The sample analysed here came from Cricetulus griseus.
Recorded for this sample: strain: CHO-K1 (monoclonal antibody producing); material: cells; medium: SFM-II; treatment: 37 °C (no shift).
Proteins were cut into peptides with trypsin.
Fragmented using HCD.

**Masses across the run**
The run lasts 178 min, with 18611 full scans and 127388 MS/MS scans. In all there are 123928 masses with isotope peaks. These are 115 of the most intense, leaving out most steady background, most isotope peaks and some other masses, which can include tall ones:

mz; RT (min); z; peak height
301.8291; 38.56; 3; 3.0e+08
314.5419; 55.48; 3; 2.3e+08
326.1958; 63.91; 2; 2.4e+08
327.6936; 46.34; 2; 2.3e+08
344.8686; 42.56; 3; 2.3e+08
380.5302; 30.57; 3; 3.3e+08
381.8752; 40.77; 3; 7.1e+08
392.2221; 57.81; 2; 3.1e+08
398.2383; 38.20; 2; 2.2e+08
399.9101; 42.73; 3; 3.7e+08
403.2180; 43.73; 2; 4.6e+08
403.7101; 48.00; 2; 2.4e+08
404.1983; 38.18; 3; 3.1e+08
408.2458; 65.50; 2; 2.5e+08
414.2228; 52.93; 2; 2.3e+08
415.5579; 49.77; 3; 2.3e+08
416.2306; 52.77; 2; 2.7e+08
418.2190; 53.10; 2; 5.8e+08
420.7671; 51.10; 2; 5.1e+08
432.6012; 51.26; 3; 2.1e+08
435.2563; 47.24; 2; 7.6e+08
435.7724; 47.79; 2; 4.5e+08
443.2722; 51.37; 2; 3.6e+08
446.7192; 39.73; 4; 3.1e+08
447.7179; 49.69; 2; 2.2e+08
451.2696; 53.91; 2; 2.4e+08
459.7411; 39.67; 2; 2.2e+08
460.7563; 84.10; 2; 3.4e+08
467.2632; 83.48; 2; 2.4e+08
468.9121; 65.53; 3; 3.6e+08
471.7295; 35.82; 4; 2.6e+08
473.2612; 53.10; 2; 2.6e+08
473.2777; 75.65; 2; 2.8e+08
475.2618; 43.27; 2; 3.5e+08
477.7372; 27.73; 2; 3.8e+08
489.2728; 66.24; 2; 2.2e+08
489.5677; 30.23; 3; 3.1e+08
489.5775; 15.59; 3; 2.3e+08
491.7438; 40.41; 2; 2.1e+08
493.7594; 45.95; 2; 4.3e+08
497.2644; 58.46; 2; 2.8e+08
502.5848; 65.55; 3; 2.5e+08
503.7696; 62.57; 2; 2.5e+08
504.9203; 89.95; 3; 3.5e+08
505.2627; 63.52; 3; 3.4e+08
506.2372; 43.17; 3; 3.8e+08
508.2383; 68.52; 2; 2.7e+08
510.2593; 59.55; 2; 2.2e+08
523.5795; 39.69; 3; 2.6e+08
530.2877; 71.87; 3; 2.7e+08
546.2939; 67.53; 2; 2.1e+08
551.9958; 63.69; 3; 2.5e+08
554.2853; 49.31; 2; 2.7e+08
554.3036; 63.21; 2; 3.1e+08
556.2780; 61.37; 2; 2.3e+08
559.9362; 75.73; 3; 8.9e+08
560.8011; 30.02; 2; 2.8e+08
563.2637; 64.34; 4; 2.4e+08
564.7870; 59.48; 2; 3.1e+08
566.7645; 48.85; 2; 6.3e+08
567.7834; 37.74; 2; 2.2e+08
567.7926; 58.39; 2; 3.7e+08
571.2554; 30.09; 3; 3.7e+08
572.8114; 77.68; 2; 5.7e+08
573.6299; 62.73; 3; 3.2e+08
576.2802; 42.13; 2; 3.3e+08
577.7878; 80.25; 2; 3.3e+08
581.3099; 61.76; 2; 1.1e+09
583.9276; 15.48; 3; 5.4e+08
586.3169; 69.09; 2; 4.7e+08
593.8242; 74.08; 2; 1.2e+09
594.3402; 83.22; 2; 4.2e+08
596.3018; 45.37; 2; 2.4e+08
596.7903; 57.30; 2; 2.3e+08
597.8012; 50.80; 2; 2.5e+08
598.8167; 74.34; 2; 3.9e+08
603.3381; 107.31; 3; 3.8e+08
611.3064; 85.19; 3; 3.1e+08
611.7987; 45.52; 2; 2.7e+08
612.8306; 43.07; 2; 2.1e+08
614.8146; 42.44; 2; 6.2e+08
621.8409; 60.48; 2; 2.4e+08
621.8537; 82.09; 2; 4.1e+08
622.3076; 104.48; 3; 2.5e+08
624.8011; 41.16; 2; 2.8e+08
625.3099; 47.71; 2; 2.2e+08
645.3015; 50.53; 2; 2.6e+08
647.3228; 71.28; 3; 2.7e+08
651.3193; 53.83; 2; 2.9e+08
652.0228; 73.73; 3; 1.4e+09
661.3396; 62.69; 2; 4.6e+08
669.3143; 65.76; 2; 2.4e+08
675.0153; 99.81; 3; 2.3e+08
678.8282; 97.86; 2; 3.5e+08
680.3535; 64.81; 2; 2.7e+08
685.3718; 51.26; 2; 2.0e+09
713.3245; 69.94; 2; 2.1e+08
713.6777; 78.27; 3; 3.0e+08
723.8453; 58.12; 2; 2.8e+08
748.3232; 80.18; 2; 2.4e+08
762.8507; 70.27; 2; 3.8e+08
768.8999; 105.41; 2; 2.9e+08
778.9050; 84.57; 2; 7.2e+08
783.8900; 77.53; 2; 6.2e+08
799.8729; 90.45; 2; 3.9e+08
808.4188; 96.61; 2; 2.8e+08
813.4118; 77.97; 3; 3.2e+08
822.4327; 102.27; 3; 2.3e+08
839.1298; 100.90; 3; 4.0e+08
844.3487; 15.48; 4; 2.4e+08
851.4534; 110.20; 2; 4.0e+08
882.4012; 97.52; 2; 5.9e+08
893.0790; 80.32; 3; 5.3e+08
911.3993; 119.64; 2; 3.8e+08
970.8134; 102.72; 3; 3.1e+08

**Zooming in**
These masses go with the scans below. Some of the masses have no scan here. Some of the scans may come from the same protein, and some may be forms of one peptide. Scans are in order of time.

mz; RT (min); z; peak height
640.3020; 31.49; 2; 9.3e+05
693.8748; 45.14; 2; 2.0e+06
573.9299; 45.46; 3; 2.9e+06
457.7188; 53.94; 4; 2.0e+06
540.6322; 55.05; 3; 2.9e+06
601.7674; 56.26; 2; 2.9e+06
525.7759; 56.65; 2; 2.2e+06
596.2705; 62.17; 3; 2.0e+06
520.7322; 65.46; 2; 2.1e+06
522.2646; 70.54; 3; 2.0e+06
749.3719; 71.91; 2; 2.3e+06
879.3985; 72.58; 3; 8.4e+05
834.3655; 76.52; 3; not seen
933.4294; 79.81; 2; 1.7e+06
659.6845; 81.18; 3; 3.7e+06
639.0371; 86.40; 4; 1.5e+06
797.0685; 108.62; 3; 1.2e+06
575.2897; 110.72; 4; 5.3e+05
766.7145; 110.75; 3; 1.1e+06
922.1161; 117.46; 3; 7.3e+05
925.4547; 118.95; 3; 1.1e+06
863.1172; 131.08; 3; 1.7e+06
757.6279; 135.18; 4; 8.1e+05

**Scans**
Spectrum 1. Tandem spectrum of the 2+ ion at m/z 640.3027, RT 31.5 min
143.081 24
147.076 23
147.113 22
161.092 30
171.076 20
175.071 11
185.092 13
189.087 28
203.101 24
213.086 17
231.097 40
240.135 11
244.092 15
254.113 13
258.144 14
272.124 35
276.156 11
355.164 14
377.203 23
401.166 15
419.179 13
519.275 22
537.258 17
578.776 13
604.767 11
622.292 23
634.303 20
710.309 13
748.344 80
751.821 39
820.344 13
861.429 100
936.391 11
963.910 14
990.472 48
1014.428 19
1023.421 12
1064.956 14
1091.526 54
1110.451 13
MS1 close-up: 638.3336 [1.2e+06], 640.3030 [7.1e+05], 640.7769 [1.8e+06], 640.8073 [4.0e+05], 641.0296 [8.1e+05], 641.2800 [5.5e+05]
Assigned peaks: 147.113 [y1 +K], 276.156 [y2 +E], 377.203 [y3 +T], 519.275 [y5 +AA], 634.303 [y6 +D], 748.344 [y7 +N], 861.429 [y8 +L], 990.472 [y9 +E], 1091.526 [y10 +T], 189.087 [b2 +ST], 419.179 [b4 +TE], 258.144 [y2-H2O], 537.258 [y10-H2O²⁺], 171.076 [b2-H2O], 272.124 [b3-H2O], 401.166 [b4-H2O], 161.092 [a2], 143.081 [int(AA)], 185.092 [int(TT-H2O)], 203.101 [int(TT)], 213.086 [int(TE-H2O)], 231.097 [int(TE)]
Proposed sequence: STTELNDAATEK [99%]

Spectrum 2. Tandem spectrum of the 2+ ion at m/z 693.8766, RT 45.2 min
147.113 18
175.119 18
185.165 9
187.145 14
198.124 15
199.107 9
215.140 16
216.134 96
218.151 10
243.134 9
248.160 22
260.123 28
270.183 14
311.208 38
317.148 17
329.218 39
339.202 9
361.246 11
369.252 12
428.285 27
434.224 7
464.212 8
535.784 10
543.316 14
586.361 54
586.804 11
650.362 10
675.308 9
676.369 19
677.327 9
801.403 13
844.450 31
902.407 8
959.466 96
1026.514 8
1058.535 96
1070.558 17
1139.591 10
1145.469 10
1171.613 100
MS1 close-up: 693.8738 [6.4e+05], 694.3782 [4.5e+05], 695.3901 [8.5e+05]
Assigned peaks: 147.113 [y1 +K], 248.160 [y2 +T], 361.246 [y3 +L], 586.361 [y5 +PQ], 844.450 [y7 +EE], 959.466 [y8 +D], 1058.535 [y9 +V], 1171.613 [y10 +L], 650.362 [y11²⁺ +K], 216.134 [b2 +SK], 329.218 [b3 +L], 428.285 [b4 +V], 543.316 [b5 +D], 801.403 [b7 +EE], 1026.514 [b9 +PQ], 1139.591 [b10 +L], 198.124 [b2-H2O], 199.107 [b2-NH3], 311.208 [b3-H2O], 187.145 [int(LT-CO)], 215.140 [int(LT)], 339.202 [int(PQL)]
Proposed sequence: SKLVDEEPQLTK [99%]

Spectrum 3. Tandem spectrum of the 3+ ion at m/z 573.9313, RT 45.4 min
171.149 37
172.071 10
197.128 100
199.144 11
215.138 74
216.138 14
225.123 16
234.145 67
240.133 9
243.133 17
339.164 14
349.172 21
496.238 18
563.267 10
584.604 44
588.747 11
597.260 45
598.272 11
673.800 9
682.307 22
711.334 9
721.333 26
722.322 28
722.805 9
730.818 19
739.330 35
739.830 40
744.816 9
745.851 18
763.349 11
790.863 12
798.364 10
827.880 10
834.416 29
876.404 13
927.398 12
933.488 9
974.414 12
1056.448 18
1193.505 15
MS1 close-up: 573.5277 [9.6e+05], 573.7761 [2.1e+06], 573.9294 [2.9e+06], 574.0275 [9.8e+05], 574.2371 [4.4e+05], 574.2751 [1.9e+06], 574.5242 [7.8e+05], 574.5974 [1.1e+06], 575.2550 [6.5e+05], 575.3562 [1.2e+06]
Assigned peaks: 234.145 [y2 +SK], 349.172 [y3 +D], 496.238 [y4 +F], 711.334 [y6 +NT], 798.364 [y7 +S], 927.398 [y8 +E], 1056.448 [y9 +E], 1193.505 [y10 +H], 597.260 [y10²⁺], 682.307 [y12²⁺ +GI], 739.330 [y13²⁺ +N], 243.133 [b2 +EI], 588.747 [y10-NH3²⁺], 673.800 [y12-NH3²⁺], 730.818 [y13-NH3²⁺], 225.123 [b2-H2O], 339.164 [b3-H2O], 215.138 [a2], 172.071 [int(NG)], 739.830 [y13²⁺ isotope]
Proposed sequence: EINGIHEESNTFDSK [99%]

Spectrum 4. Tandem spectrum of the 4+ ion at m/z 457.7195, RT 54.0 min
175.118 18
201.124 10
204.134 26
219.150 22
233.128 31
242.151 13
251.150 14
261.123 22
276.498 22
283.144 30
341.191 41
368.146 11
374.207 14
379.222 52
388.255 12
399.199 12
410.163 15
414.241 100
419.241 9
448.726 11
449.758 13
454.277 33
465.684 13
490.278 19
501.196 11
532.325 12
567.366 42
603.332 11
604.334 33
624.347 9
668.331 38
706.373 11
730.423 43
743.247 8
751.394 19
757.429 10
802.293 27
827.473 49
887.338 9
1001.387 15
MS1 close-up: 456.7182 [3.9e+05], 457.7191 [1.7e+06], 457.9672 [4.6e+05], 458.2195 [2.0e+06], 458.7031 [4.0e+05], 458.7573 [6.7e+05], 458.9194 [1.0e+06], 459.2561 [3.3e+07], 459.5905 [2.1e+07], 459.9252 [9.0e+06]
Assigned peaks: 204.134 [y2 +GK], 341.191 [y3 +H], 454.277 [y4 +L], 567.366 [y5 +L], 730.423 [y6 +Y], 827.473 [y7 +P], 414.241 [y7²⁺], 276.498 [y7³⁺], 449.758 [y8²⁺ +A], 802.293 [b6], 465.684 [b7²⁺ +Q], 1001.387 [b8 +A], 501.196 [b8²⁺], 233.128 [int(PY-CO)], 251.150 [int(LH)], 261.123 [int(PY)], 374.207 [int(PYL)], 624.347 [int(PYLLH)]
Proposed sequence: NC[Carbamidomethyl]QHDFQAPYLLHGK [99%]

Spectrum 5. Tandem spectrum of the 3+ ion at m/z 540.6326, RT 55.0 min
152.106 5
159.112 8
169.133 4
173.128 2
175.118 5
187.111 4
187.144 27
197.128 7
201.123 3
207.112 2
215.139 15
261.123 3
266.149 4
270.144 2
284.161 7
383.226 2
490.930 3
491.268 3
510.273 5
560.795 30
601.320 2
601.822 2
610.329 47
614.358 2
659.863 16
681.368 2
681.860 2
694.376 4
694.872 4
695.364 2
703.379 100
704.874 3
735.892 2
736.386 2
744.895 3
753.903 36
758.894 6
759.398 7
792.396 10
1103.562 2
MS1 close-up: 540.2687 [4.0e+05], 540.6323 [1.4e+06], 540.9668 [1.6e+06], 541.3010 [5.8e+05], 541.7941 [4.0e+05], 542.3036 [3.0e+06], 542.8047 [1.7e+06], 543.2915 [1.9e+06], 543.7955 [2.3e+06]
Assigned peaks: 175.118 [y1 +R], 792.396 [y7], 510.273 [y9²⁺ +AR], 560.795 [y10²⁺ +T], 610.329 [y11²⁺ +V], 659.863 [y12²⁺ +V], 703.379 [y13²⁺ +S], 753.903 [y14²⁺ +T], 215.139 [b2 +LT], 1103.562 [y10-NH3], 601.320 [y11-H2O²⁺], 694.376 [y13-H2O²⁺], 694.872 [y13-NH3²⁺], 744.895 [y14-H2O²⁺], 197.128 [b2-H2O], 284.161 [b3-H2O], 383.226 [b4-H2O], 187.144 [a2], 173.128 [int(VT-CO)], 201.123 [int(VT)], 601.822 [y11-H2O²⁺ isotope]
Proposed sequence: LTSVVTARPFGTQSR [99%]

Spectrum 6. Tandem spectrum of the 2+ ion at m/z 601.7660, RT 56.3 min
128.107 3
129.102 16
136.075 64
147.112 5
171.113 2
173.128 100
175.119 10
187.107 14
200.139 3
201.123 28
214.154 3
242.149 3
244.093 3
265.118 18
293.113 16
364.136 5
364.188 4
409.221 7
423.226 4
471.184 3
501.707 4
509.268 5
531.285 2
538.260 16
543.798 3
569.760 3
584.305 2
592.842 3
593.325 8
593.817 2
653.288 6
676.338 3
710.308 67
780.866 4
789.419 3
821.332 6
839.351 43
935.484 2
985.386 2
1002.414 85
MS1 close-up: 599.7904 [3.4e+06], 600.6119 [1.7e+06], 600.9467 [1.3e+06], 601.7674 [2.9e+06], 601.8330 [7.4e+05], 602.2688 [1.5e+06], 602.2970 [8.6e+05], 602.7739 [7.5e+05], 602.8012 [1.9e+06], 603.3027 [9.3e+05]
Assigned peaks: 175.119 [y1 +R], 409.221 [y3 +SF], 538.260 [y4 +E], 653.288 [y5 +D], 710.308 [y6 +G], 839.351 [y7 +E], 1002.414 [y8 +Y], 501.707 [y8²⁺], 201.123 [b2 +SI], 364.188 [b3 +Y], 985.386 [y8-NH3], 173.128 [a2], 265.118 [int(YE-CO)], 293.113 [int(YE)], 136.075 [Imm-Y]
Proposed sequence: SIYEGDESFR [99%]

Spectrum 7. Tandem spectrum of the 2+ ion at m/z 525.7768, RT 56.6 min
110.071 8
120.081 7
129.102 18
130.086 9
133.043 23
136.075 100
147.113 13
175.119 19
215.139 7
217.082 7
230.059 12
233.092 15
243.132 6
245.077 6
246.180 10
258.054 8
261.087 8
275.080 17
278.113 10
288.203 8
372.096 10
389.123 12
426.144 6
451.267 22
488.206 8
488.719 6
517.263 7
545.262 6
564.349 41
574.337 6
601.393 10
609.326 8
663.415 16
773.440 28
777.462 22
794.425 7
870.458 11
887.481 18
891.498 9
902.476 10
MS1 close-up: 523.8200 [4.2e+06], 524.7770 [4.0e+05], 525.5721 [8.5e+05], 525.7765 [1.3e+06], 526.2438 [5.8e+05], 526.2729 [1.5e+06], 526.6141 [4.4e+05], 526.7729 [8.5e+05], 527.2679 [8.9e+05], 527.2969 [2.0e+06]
Assigned peaks: 147.113 [y1 +K], 246.180 [y2 +V], 601.393 [y5 +IEI], 773.440 [y7 +GD], 887.481 [y8 +N], 278.113 [b2 +YN], 129.102 [y1-H2O], 130.086 [y1-NH3], 870.458 [y8-NH3], 261.087 [b2-NH3], 517.263 [precursor-NH3²⁺], 136.075 [Imm-Y]
Proposed sequence: YNGDIEIVK [99%]

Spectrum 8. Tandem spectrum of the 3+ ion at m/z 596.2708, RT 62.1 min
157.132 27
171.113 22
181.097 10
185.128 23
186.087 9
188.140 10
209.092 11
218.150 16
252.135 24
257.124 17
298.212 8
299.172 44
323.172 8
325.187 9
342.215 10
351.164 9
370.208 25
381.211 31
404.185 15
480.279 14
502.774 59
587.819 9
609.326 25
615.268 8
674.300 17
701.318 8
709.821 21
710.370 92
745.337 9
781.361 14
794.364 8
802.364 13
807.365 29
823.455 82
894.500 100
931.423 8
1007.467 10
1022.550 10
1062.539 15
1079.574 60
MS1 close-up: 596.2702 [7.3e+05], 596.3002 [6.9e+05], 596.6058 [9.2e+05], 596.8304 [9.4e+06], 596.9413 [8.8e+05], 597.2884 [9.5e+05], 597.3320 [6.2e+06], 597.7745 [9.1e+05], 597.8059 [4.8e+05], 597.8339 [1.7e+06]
Assigned peaks: 794.364 [y7], 931.423 [y8 +H], 674.300 [y11²⁺ +TWE], 709.821 [y12²⁺ +A], 745.337 [y13²⁺ +A], 615.268 [y10-NH3²⁺], 209.092 [b2-H2O], 351.164 [b4-H2O]
Proposed sequence: EPAAATWEHTWSEGSK [90%]
Apparently also in the isolation window: LGQALTEVYAK/2 at m/z 596.83, with 171.113 [b2], 218.150 [y2], 299.172 [b3], 370.208 [b4], 381.211 [y3], 480.279 [y4], 609.326 [y5], 710.370 [y6], 823.455 [y7], 1022.550 [y9], 1079.574 [y10]

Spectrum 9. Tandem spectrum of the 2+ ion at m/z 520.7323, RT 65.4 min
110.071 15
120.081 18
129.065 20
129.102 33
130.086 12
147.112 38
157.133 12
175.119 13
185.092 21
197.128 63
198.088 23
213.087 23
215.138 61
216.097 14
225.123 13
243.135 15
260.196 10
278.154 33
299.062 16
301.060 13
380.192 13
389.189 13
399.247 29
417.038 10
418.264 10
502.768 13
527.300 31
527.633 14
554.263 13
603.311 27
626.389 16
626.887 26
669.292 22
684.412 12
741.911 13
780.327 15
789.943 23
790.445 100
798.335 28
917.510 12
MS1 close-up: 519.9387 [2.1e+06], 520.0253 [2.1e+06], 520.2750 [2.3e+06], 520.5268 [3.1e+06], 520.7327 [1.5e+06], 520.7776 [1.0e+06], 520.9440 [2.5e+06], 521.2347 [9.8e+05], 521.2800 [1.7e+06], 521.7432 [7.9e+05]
Assigned peaks: 147.112 [y1 +K], 278.154 [y2 +M], 554.263 [y4 +FE], 669.292 [y5 +D], 798.335 [y6 +E], 243.135 [b2 +EL], 129.102 [y1-H2O], 130.086 [y1-NH3], 389.189 [y3-H2O], 780.327 [y6-H2O], 225.123 [b2-H2O], 215.138 [a2], 120.081 [Imm-F]
Proposed sequence: ELEDFEMK [99%]

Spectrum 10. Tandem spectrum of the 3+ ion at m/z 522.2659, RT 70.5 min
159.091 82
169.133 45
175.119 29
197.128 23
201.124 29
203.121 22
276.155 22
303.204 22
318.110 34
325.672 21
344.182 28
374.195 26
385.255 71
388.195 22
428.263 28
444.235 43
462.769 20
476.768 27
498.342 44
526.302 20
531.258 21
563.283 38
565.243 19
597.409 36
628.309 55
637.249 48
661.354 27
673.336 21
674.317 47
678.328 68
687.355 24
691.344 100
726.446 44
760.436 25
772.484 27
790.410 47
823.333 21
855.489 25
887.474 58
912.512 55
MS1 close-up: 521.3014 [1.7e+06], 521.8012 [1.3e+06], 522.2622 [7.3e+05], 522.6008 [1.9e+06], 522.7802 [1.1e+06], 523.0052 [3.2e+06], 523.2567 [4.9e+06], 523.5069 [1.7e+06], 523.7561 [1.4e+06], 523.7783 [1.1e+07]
Assigned peaks: 303.204 [y3 +GVK], 563.283 [y5 +ME], 691.344 [y6 +Q], 790.410 [y7 +V], 887.474 [y8 +P], 444.235 [y8²⁺], 531.258 [b4], 678.328 [b5 +F], 388.195 [b6²⁺ +P], 673.336 [y6-H2O], 674.317 [y6-NH3], 318.110 [int(MEG)]
Proposed sequence: C[Carbamidomethyl]KELFPVQMEGVK [99%]

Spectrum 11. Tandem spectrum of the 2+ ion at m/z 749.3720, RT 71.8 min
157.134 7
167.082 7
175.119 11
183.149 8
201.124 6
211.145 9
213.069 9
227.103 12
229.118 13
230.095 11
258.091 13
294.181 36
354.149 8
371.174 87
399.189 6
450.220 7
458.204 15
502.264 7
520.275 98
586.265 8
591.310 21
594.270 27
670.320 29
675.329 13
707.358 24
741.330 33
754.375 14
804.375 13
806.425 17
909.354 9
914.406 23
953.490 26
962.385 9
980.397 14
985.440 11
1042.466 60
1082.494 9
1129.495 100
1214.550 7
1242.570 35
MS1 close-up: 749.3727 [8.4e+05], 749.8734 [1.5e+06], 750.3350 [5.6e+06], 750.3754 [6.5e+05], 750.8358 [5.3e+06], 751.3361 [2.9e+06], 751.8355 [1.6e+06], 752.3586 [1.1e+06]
Assigned peaks: 450.220 [y4], 594.270 [y6 +GS], 707.358 [y7 +L], 806.425 [y8 +V], 953.490 [y9 +F], 229.118 [b2 +LD], 399.189 [b4-H2O], 201.124 [a2]
Proposed sequence: LDSTQFVLGSSSEK [90%]
Apparently also in the isolation window: C[Carbamidomethyl]PLSGAC[Carbamidomethyl]YAPEFK/2 at m/z 750.33, with 258.091 [b2], 294.181 [y2], 371.174 [b3], 458.204 [b4], 520.275 [y4], 586.265 [b6], 591.310 [y5], 754.375 [y6], 909.354 [b8], 914.406 [y7], 980.397 [b9], 985.440 [y8], 1042.466 [y9], 1129.495 [y10]

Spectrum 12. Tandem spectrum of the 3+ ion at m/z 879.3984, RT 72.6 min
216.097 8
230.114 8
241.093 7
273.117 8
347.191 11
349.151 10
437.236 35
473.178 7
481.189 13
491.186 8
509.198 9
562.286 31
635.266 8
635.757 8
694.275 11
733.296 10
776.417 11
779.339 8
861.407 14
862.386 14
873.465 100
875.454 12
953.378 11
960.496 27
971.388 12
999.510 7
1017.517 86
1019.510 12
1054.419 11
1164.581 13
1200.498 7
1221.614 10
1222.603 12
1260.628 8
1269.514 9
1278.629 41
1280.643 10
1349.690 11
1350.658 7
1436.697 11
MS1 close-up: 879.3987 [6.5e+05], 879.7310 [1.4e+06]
Assigned peaks: 347.191 [y3 +AEK], 562.286 [y5 +SQ], 776.417 [y7 +TL], 873.465 [y8 +P], 437.236 [y8²⁺], 960.496 [y9 +S], 1017.517 [y10 +G], 1164.581 [y11 +F], 1221.614 [y12 +G], 1278.629 [y13 +G], 1436.697 [y15 +SA], 509.198 [b6], 694.275 [b9 +GGA], 971.388 [b12 +GGY], 1200.498 [b14 +TQ], 999.510 [y10-H2O], 1260.628 [y13-H2O], 241.093 [b4-H2O], 491.186 [b6-H2O], 733.296 [b10-H2O], 953.378 [b12-H2O], 1054.419 [b13-H2O], 1269.514 [b15-H2O], 216.097 [int(QS)], 230.114 [int(TQ)], 273.117 [int(SAGG)], 349.151 [int(YGGA)]
Proposed sequence: GGGSSYGGAGGYTQSAGGFGSPTLSQAEK [99%]

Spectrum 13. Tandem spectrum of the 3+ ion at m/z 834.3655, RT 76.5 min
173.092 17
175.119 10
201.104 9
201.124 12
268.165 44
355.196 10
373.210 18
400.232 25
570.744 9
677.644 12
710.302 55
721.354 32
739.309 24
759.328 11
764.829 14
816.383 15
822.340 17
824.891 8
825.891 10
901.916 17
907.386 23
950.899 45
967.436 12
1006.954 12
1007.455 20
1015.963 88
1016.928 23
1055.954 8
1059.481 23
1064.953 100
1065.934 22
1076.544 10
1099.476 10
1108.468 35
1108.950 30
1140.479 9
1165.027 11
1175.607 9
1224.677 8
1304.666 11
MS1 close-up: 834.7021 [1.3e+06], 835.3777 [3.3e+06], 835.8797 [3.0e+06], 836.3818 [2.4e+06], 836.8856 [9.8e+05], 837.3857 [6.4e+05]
Assigned peaks: 175.119 [y1 +R], 400.232 [y3 +PQ], 1140.479 [y10], 570.744 [y10²⁺], 764.829 [y14²⁺], 822.340 [y15²⁺ +D], 907.386 [y17²⁺ +GL], 950.899 [y18²⁺ +S], 1064.953 [y20²⁺ +PM], 1108.468 [y21²⁺ +S], 1165.027 [y22²⁺ +L], 173.092 [b2 +AT], 373.210 [b4 +LS], 901.916 [y18-H3PO4²⁺], 967.436 [y19-H3PO4²⁺], 1015.963 [y20-H3PO4²⁺], 1055.954 [y20-H2O²⁺], 1059.481 [y21-H3PO4²⁺], 1099.476 [y21-H2O²⁺], 268.165 [b3-H2O], 355.196 [b4-H2O], 201.124 [int(LS)]
Proposed sequence: ATLSPMSGLDSVSDSGEGRSS[Phospho]PQR [60%]; else ATLSPMSGLDSVSDSGEGRS[Phospho]SPQR [15%]; else ATLSPMSGLDSVSDS[Phospho]GEGRSSPQR [15%]

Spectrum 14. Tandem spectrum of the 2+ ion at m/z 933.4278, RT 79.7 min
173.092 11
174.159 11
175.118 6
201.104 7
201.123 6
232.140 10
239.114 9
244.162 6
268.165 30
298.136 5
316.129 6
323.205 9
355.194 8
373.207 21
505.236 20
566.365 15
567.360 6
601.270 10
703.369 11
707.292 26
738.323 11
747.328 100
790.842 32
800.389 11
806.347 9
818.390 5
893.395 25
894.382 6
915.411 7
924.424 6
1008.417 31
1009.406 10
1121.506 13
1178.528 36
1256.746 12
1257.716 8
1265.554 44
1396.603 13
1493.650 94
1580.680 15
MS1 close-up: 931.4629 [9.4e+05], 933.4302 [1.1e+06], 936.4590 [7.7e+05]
Assigned peaks: 175.118 [y1 +R], 232.140 [y2 +G], 505.236 [y5 +SGE], 707.292 [y7 +SD], 893.395 [y9 +SV], 1008.417 [y10 +D], 1121.506 [y11 +L], 1178.528 [y12 +G], 1265.554 [y13 +S], 1396.603 [y14 +M], 1493.650 [y15 +P], 747.328 [y15²⁺], 1580.680 [y16 +S], 790.842 [y16²⁺], 173.092 [b2 +AT], 373.207 [b4 +LS], 738.323 [y15-H2O²⁺], 268.165 [b3-H2O], 355.194 [b4-H2O], 924.424 [precursor-H2O²⁺], 201.123 [int(LS)], 316.129 [int(SPM)]
Proposed sequence: ATLSPMSGLDSVSDSGEGR [99%]

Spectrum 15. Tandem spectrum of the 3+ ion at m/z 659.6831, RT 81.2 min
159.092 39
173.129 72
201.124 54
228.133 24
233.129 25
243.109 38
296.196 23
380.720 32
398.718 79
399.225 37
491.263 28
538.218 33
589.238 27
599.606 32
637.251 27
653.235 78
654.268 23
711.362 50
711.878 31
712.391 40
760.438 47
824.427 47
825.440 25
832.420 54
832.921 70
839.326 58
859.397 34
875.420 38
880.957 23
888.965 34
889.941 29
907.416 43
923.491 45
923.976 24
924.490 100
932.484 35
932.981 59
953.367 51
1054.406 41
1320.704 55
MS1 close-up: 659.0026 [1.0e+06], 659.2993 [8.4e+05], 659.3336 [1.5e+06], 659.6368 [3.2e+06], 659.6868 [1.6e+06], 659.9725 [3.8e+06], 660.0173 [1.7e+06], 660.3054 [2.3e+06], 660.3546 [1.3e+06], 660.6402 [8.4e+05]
Assigned peaks: 712.391 [y6], 924.490 [y8 +PD], 1320.704 [y12], 711.362 [y13²⁺ +T], 832.420 [y15²⁺ +NQ], 888.965 [y16²⁺ +I], 932.484 [y17²⁺ +S], 201.124 [b2 +IS], 923.491 [y17-H2O²⁺], 923.976 [y17-NH3²⁺], 296.196 [b3-H2O], 173.129 [a2], 832.921 [y15²⁺ isotope], 932.981 [y17²⁺ isotope]
Proposed sequence: ISINQTPGNKPDFGFTIK [90%]

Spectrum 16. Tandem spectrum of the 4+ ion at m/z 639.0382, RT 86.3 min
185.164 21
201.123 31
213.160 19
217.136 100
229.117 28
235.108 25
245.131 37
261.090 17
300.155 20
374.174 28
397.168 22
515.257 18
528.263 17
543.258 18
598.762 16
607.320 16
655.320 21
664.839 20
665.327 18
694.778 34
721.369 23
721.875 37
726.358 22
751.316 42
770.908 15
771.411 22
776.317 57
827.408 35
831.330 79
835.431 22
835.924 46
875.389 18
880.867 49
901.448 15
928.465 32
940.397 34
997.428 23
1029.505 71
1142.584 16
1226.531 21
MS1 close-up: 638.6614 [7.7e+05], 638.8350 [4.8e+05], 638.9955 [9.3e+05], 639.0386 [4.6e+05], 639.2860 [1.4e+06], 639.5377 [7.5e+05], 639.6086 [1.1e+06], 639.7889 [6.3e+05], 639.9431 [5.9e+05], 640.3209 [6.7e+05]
Assigned peaks: 776.317 [y6], 875.389 [y7 +V], 1226.531 [y10 +YST], 940.397 [y16²⁺], 528.263 [y4-H2O], 397.168 [b4-NH3], 543.258 [b5-H2O], 598.762 [b11-H2O²⁺]
Proposed sequence: QAVDFLCNEGHIYSTVDDDHFK [60%]; else something unlisted [40%]

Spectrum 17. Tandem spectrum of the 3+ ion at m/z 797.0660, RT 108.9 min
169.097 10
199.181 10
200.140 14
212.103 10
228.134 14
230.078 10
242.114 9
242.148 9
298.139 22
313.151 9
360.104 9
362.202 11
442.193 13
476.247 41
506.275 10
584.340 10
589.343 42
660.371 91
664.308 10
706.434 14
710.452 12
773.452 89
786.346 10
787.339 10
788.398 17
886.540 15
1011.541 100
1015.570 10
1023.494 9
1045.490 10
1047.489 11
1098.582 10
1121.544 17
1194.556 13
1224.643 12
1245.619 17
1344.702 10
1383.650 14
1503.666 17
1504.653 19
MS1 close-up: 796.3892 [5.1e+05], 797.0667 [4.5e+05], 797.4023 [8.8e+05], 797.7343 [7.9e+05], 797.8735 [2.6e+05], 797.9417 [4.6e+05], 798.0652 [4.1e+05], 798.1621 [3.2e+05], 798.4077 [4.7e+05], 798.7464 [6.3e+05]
Assigned peaks: 362.202 [y3 +NTK], 476.247 [y4 +N], 660.371 [y6 +AI], 773.452 [y7 +L], 886.540 [y8 +I], 1015.570 [y9 +E], 1245.619 [y11 +DD], 1344.702 [y12 +V], 242.114 [b3 +GSP], 313.151 [b4 +A], 442.193 [b5 +E], 1045.490 [b10], 1503.666 [b14], 786.346 [b8-H2O], 787.339 [b8-NH3], 169.097 [int(PA)], 200.140 [int(QV-CO)], 228.134 [int(QV)], 242.148 [int(QL)], 298.139 [int(PAE)], 360.104 [int(DDE)]
Proposed sequence: GSPAEFSQLQVDDEILAINNTK [99%]

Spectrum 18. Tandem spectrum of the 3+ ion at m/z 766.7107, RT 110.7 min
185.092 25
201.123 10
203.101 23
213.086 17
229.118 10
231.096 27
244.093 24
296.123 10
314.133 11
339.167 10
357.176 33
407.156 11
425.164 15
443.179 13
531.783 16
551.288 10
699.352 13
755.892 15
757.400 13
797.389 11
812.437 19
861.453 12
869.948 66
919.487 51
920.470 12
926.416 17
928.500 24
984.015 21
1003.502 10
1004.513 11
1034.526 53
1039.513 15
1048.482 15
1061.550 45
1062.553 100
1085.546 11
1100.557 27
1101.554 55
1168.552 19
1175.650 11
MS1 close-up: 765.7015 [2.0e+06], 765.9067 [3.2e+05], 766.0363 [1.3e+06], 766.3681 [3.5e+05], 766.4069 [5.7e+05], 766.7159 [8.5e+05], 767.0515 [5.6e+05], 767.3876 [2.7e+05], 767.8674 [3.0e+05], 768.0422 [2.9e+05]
Assigned peaks: 797.389 [y6], 926.416 [y7 +E], 1039.513 [y8 +L], 1168.552 [y9 +E], 699.352 [y11²⁺ +TK], 755.892 [y12²⁺ +L], 812.437 [y13²⁺ +L], 869.948 [y14²⁺ +D], 919.487 [y15²⁺ +V], 984.015 [y16²⁺ +E], 1034.526 [y17²⁺ +T], 231.096 [b2 +ET], 213.086 [b2-H2O], 314.133 [b3-H2O], 443.179 [b4-H2O], 203.101 [a2], 201.123 [int(EV-CO)], 229.118 [int(EV)]
Proposed sequence: ETTEVDLLTKELEDFEMKK [90%]

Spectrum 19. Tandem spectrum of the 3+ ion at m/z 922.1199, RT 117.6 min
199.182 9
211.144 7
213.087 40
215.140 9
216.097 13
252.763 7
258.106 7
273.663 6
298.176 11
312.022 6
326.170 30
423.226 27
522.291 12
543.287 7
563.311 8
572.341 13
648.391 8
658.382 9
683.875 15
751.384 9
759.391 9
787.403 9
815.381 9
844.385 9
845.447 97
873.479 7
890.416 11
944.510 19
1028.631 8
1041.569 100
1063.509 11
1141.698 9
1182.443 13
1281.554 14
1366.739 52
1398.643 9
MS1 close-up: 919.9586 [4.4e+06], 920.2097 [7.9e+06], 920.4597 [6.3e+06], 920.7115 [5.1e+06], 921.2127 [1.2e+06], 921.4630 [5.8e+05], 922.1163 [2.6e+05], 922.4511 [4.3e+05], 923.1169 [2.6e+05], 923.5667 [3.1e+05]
Assigned peaks: 845.447 [y8], 423.226 [y8²⁺], 944.510 [y9 +V], 1041.569 [y10 +P], 1366.739 [y13 +PDL], 683.875 [y13²⁺], 216.097 [b2 +SQ], 1398.643 [b13], 1281.554 [b12-H2O], 211.144 [int(LP)], 213.087 [int(PD)], 215.140 [int(TL)], 298.176 [int(VPT)], 326.170 [int(PDL)], 522.291 [int(PDLPV)]
Proposed sequence: SQFFEQGSSDSVVPDLPVPTLNASSR [60%]; else something unlisted [40%]

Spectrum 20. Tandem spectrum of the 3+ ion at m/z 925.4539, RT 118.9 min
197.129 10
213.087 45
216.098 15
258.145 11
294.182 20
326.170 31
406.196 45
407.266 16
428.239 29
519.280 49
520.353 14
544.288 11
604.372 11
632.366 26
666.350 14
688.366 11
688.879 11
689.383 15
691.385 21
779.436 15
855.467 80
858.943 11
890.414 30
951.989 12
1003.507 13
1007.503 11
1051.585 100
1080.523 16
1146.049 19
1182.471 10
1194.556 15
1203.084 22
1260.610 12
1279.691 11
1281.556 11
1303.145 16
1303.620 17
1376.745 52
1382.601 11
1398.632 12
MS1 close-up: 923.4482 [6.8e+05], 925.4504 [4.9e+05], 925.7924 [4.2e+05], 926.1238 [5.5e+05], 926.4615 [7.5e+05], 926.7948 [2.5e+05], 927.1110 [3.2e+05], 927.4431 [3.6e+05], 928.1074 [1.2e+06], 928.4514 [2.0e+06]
Assigned peaks: 544.288 [y5], 855.467 [y8 +PTL], 428.239 [y8²⁺], 1051.585 [y10 +PV], 1279.691 [y12 +DL], 1376.745 [y13 +P], 688.879 [y13²⁺], 216.098 [b2 +SQ], 1398.632 [b13], 779.436 [y15-NH3²⁺], 1182.471 [b11-H2O], 1281.556 [b12-H2O], 294.182 [int(PVP)], 326.170 [int(PDL)], 407.266 [int(LPVP)], 689.383 [y13²⁺ isotope]
Proposed sequence: SQFFEQGSSDSVVPDLPVPTLNAPSR [60%]; else something unlisted [40%]
Apparently also in the isolation window: GISLNMEQWSQLKEQISDIDDAVR/3 at m/z 925.79, with 258.145 [b3], 688.366 [y6], 890.414 [y8], 1003.507 [y9], 1260.610 [y11]

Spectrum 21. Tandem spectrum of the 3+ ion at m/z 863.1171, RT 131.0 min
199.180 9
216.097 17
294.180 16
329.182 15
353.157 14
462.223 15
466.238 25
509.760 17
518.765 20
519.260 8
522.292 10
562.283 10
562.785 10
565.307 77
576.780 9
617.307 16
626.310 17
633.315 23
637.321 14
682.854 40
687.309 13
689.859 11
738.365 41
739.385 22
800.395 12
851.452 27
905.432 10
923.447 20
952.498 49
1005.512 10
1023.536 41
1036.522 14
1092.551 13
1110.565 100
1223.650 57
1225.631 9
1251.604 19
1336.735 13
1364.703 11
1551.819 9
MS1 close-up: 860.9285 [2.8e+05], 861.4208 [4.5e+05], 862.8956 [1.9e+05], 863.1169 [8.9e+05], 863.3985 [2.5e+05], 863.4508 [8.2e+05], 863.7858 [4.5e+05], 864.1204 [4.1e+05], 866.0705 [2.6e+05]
Assigned peaks: 294.180 [y2 +FK], 522.292 [y4 +EV], 637.321 [y5 +D], 738.365 [y6 +T], 851.452 [y7 +L], 952.498 [y8 +T], 1023.536 [y9 +A], 1110.565 [y10 +S], 1223.650 [y11 +L], 1336.735 [y12 +L], 1551.819 [y14 +SQ], 216.097 [b2 +SQ], 353.157 [b3 +H], 466.238 [b4 +I], 565.307 [b5 +V], 923.447 [b8 +PC[Carbamidomethyl]T], 462.223 [b8²⁺], 1036.522 [b9 +I], 518.765 [b9²⁺], 562.283 [b10²⁺ +S], 1251.604 [b11 +Q], 626.310 [b11²⁺], 1364.703 [b12 +L], 682.854 [b12²⁺], 739.385 [b13²⁺ +L], 1005.512 [y9-H2O], 1092.551 [y10-H2O], 905.432 [b8-H2O], 509.760 [b9-H2O²⁺], 617.307 [b11-H2O²⁺], 329.182 [int(ISQ)], 687.309 [int(PC[Carbamidomethyl]TISQ)], 562.785 [b10²⁺ isotope]
Proposed sequence: SQHIVPC[Carbamidomethyl]TISQLLSATLTDEVFK [99%]

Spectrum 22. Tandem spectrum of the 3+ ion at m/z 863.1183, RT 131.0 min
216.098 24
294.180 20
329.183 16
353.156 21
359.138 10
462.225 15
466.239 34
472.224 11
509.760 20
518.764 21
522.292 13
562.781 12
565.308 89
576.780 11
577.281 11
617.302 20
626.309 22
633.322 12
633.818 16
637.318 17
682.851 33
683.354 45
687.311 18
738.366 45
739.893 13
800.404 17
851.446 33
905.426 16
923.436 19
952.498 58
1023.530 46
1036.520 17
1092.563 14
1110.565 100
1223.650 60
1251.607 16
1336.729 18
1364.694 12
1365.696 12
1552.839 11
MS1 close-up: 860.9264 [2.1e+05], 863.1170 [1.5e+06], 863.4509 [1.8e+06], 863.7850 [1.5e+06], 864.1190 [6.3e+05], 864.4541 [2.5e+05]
The same precursor as scan 21 and at about the same time. Shared peaks include scan 21's y5, y6, y7, y8, y9, y10, y11 and y12.
Assigned peaks: 294.180 [y2 +FK], 522.292 [y4 +EV], 637.318 [y5 +D], 738.366 [y6 +T], 851.446 [y7 +L], 952.498 [y8 +T], 1023.530 [y9 +A], 1110.565 [y10 +S], 1223.650 [y11 +L], 1336.729 [y12 +L], 216.098 [b2 +SQ], 353.156 [b3 +H], 466.239 [b4 +I], 565.308 [b5 +V], 923.436 [b8 +PC[Carbamidomethyl]T], 462.225 [b8²⁺], 1036.520 [b9 +I], 518.764 [b9²⁺], 1251.607 [b11 +SQ], 626.309 [b11²⁺], 1364.694 [b12 +L], 682.851 [b12²⁺], 1092.563 [y10-H2O], 905.426 [b8-H2O], 509.760 [b9-H2O²⁺], 617.302 [b11-H2O²⁺], 329.183 [int(ISQ)], 359.138 [int(PC[Carbamidomethyl]T)], 472.224 [int(PC[Carbamidomethyl]TI)], 687.311 [int(PC[Carbamidomethyl]TISQ)], 683.354 [b12²⁺ isotope], 1365.696 [b12 isotope]
Proposed sequence: SQHIVPC[Carbamidomethyl]TISQLLSATLTDEVFK [99%]

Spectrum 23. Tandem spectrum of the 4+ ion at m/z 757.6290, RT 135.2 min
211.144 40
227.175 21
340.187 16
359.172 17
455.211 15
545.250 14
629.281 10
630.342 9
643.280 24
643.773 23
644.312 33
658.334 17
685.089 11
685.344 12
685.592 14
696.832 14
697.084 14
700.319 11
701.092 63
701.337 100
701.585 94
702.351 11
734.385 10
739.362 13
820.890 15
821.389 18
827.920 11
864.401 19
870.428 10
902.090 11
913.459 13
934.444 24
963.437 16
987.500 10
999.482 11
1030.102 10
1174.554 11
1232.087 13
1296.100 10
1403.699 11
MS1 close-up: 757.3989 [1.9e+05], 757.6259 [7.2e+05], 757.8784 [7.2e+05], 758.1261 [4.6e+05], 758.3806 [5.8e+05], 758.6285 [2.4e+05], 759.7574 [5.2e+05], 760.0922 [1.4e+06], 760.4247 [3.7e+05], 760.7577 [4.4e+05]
Assigned peaks: 963.437 [y8], 1403.699 [y12], 702.351 [y12²⁺], 913.459 [y16²⁺], 658.334 [y17³⁺ +F], 739.362 [y19³⁺ +NE], 821.389 [y21³⁺ +DM], 1296.100 [y22²⁺ +E], 864.401 [y22³⁺], 902.090 [y23³⁺ +L], 934.444 [y24³⁺ +P], 227.175 [b2 +II], 340.187 [int(PLE)], 455.211 [int(PLED)]
Proposed sequence: IIPLEDMNEFTAHILEVVNSHMM[Oxidation]LSK [45%]; else IIPLEDMNEFTAHILEVVNSHM[Oxidation]MLSK [40%]

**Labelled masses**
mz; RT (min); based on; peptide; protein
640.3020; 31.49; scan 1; STTELNDAATEK; LIM domain only protein 7 (A0A061IM90)
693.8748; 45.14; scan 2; SKLVDEEPQLTK; ATP-binding cassette sub-family F member 2 (A0A9J7H8T9)
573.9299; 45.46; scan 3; EINGIHEESNTFDSK; LIM domain only protein 7 (A0A061IM90)
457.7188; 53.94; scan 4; NC[Carbamidomethyl]QHDFQAPYLLHGK; MICOS complex subunit MIC10 (A0A061IEJ4)
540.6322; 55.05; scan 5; LTSVVTARPFGTQSR; LIM domain only protein 7 (A0A061IM90)
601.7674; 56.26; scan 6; SIYEGDESFR; Rwdd4
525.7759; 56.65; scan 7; YNGDIEIVK; LIM domain only protein 7 (A0A061IM90)
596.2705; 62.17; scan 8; EPAAATWEHTWSEGSK; LIM domain only protein 7 (A0A061IM90)
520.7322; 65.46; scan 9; ELEDFEMK; ATP-binding cassette sub-family F member 2 (A0A9J7H8T9)
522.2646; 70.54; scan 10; C[Carbamidomethyl]KELFPVQMEGVK; Translocase of outer mitochondrial membrane 40 (A0A8C2M1E3)
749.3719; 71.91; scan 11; LDSTQFVLGSSSEK; LIM domain only protein 7 (A0A061IM90)
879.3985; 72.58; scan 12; GGGSSYGGAGGYTQSAGGFGSPTLSQAEK; Rpa2
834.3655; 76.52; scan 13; ATLSPMSGLDSVSDSGEGRSS[Phospho]PQR (site uncertain); LIM domain only protein 7 (A0A061IM90)
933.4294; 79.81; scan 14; ATLSPMSGLDSVSDSGEGR; LIM domain only protein 7 (A0A061IM90)
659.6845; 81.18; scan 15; ISINQTPGNKPDFGFTIK; LIM domain only protein 7 (A0A061IM90)
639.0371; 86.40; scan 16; QAVDFLCNEGHIYSTVDDDHFK (uncertain); Rpa2, if the peptide is right
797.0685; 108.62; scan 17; GSPAEFSQLQVDDEILAINNTK; LIM domain only protein 7 (A0A061IM90)
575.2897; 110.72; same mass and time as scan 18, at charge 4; ETTEVDLLTKELEDFEMKK; ATP-binding cassette sub-family F member 2 (A0A9J7H8T9)
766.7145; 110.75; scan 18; ETTEVDLLTKELEDFEMKK; ATP-binding cassette sub-family F member 2 (A0A9J7H8T9)
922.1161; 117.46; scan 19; SQFFEQGSSDSVVPDLPVPTLNASSR (uncertain); a variant or close relative of LIM domain only protein 7 (A0A061IM90), if the peptide is right
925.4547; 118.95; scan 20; SQFFEQGSSDSVVPDLPVPTLNAPSR (uncertain); LIM domain only protein 7 (A0A061IM90), if the peptide is right
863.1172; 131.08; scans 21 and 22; SQHIVPC[Carbamidomethyl]TISQLLSATLTDEVFK; Rpa2
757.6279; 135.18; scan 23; IIPLEDMNEFTAHILEVVNSHMM[Oxidation]LSK (site uncertain); Rpa2

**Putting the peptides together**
- Scans 1, 3, 5, 7, 8, 11, 13, 14, 15 and 17: 10 peptides of LIM domain only protein 7 (H671_1g3086, A0A061IM90). These scans cover residues 906-920, 937-945, 959-972, 1002-1025, 1039-1056, 1070-1091, 1166-1180, 1290-1305 and 1446-1457 of its 1702 residues. Scans 19 and 20 may belong here too.
- Scans 2, 9 and 18: 3 peptides of ATP-binding cassette sub-family F member 2 (LOC100760577, A0A9J7H8T9). These scans cover residues 51-69 and 609-620 of its 625 residues.
- Scans 12, 21, 22 and 23: 3 peptides of Replication protein A 32 kDa subunit (Rpa2, A0A8C2LPI9). These scans cover residues 10-38, 44-66 and 147-172 of its 271 residues. Scan 16 may belong here too.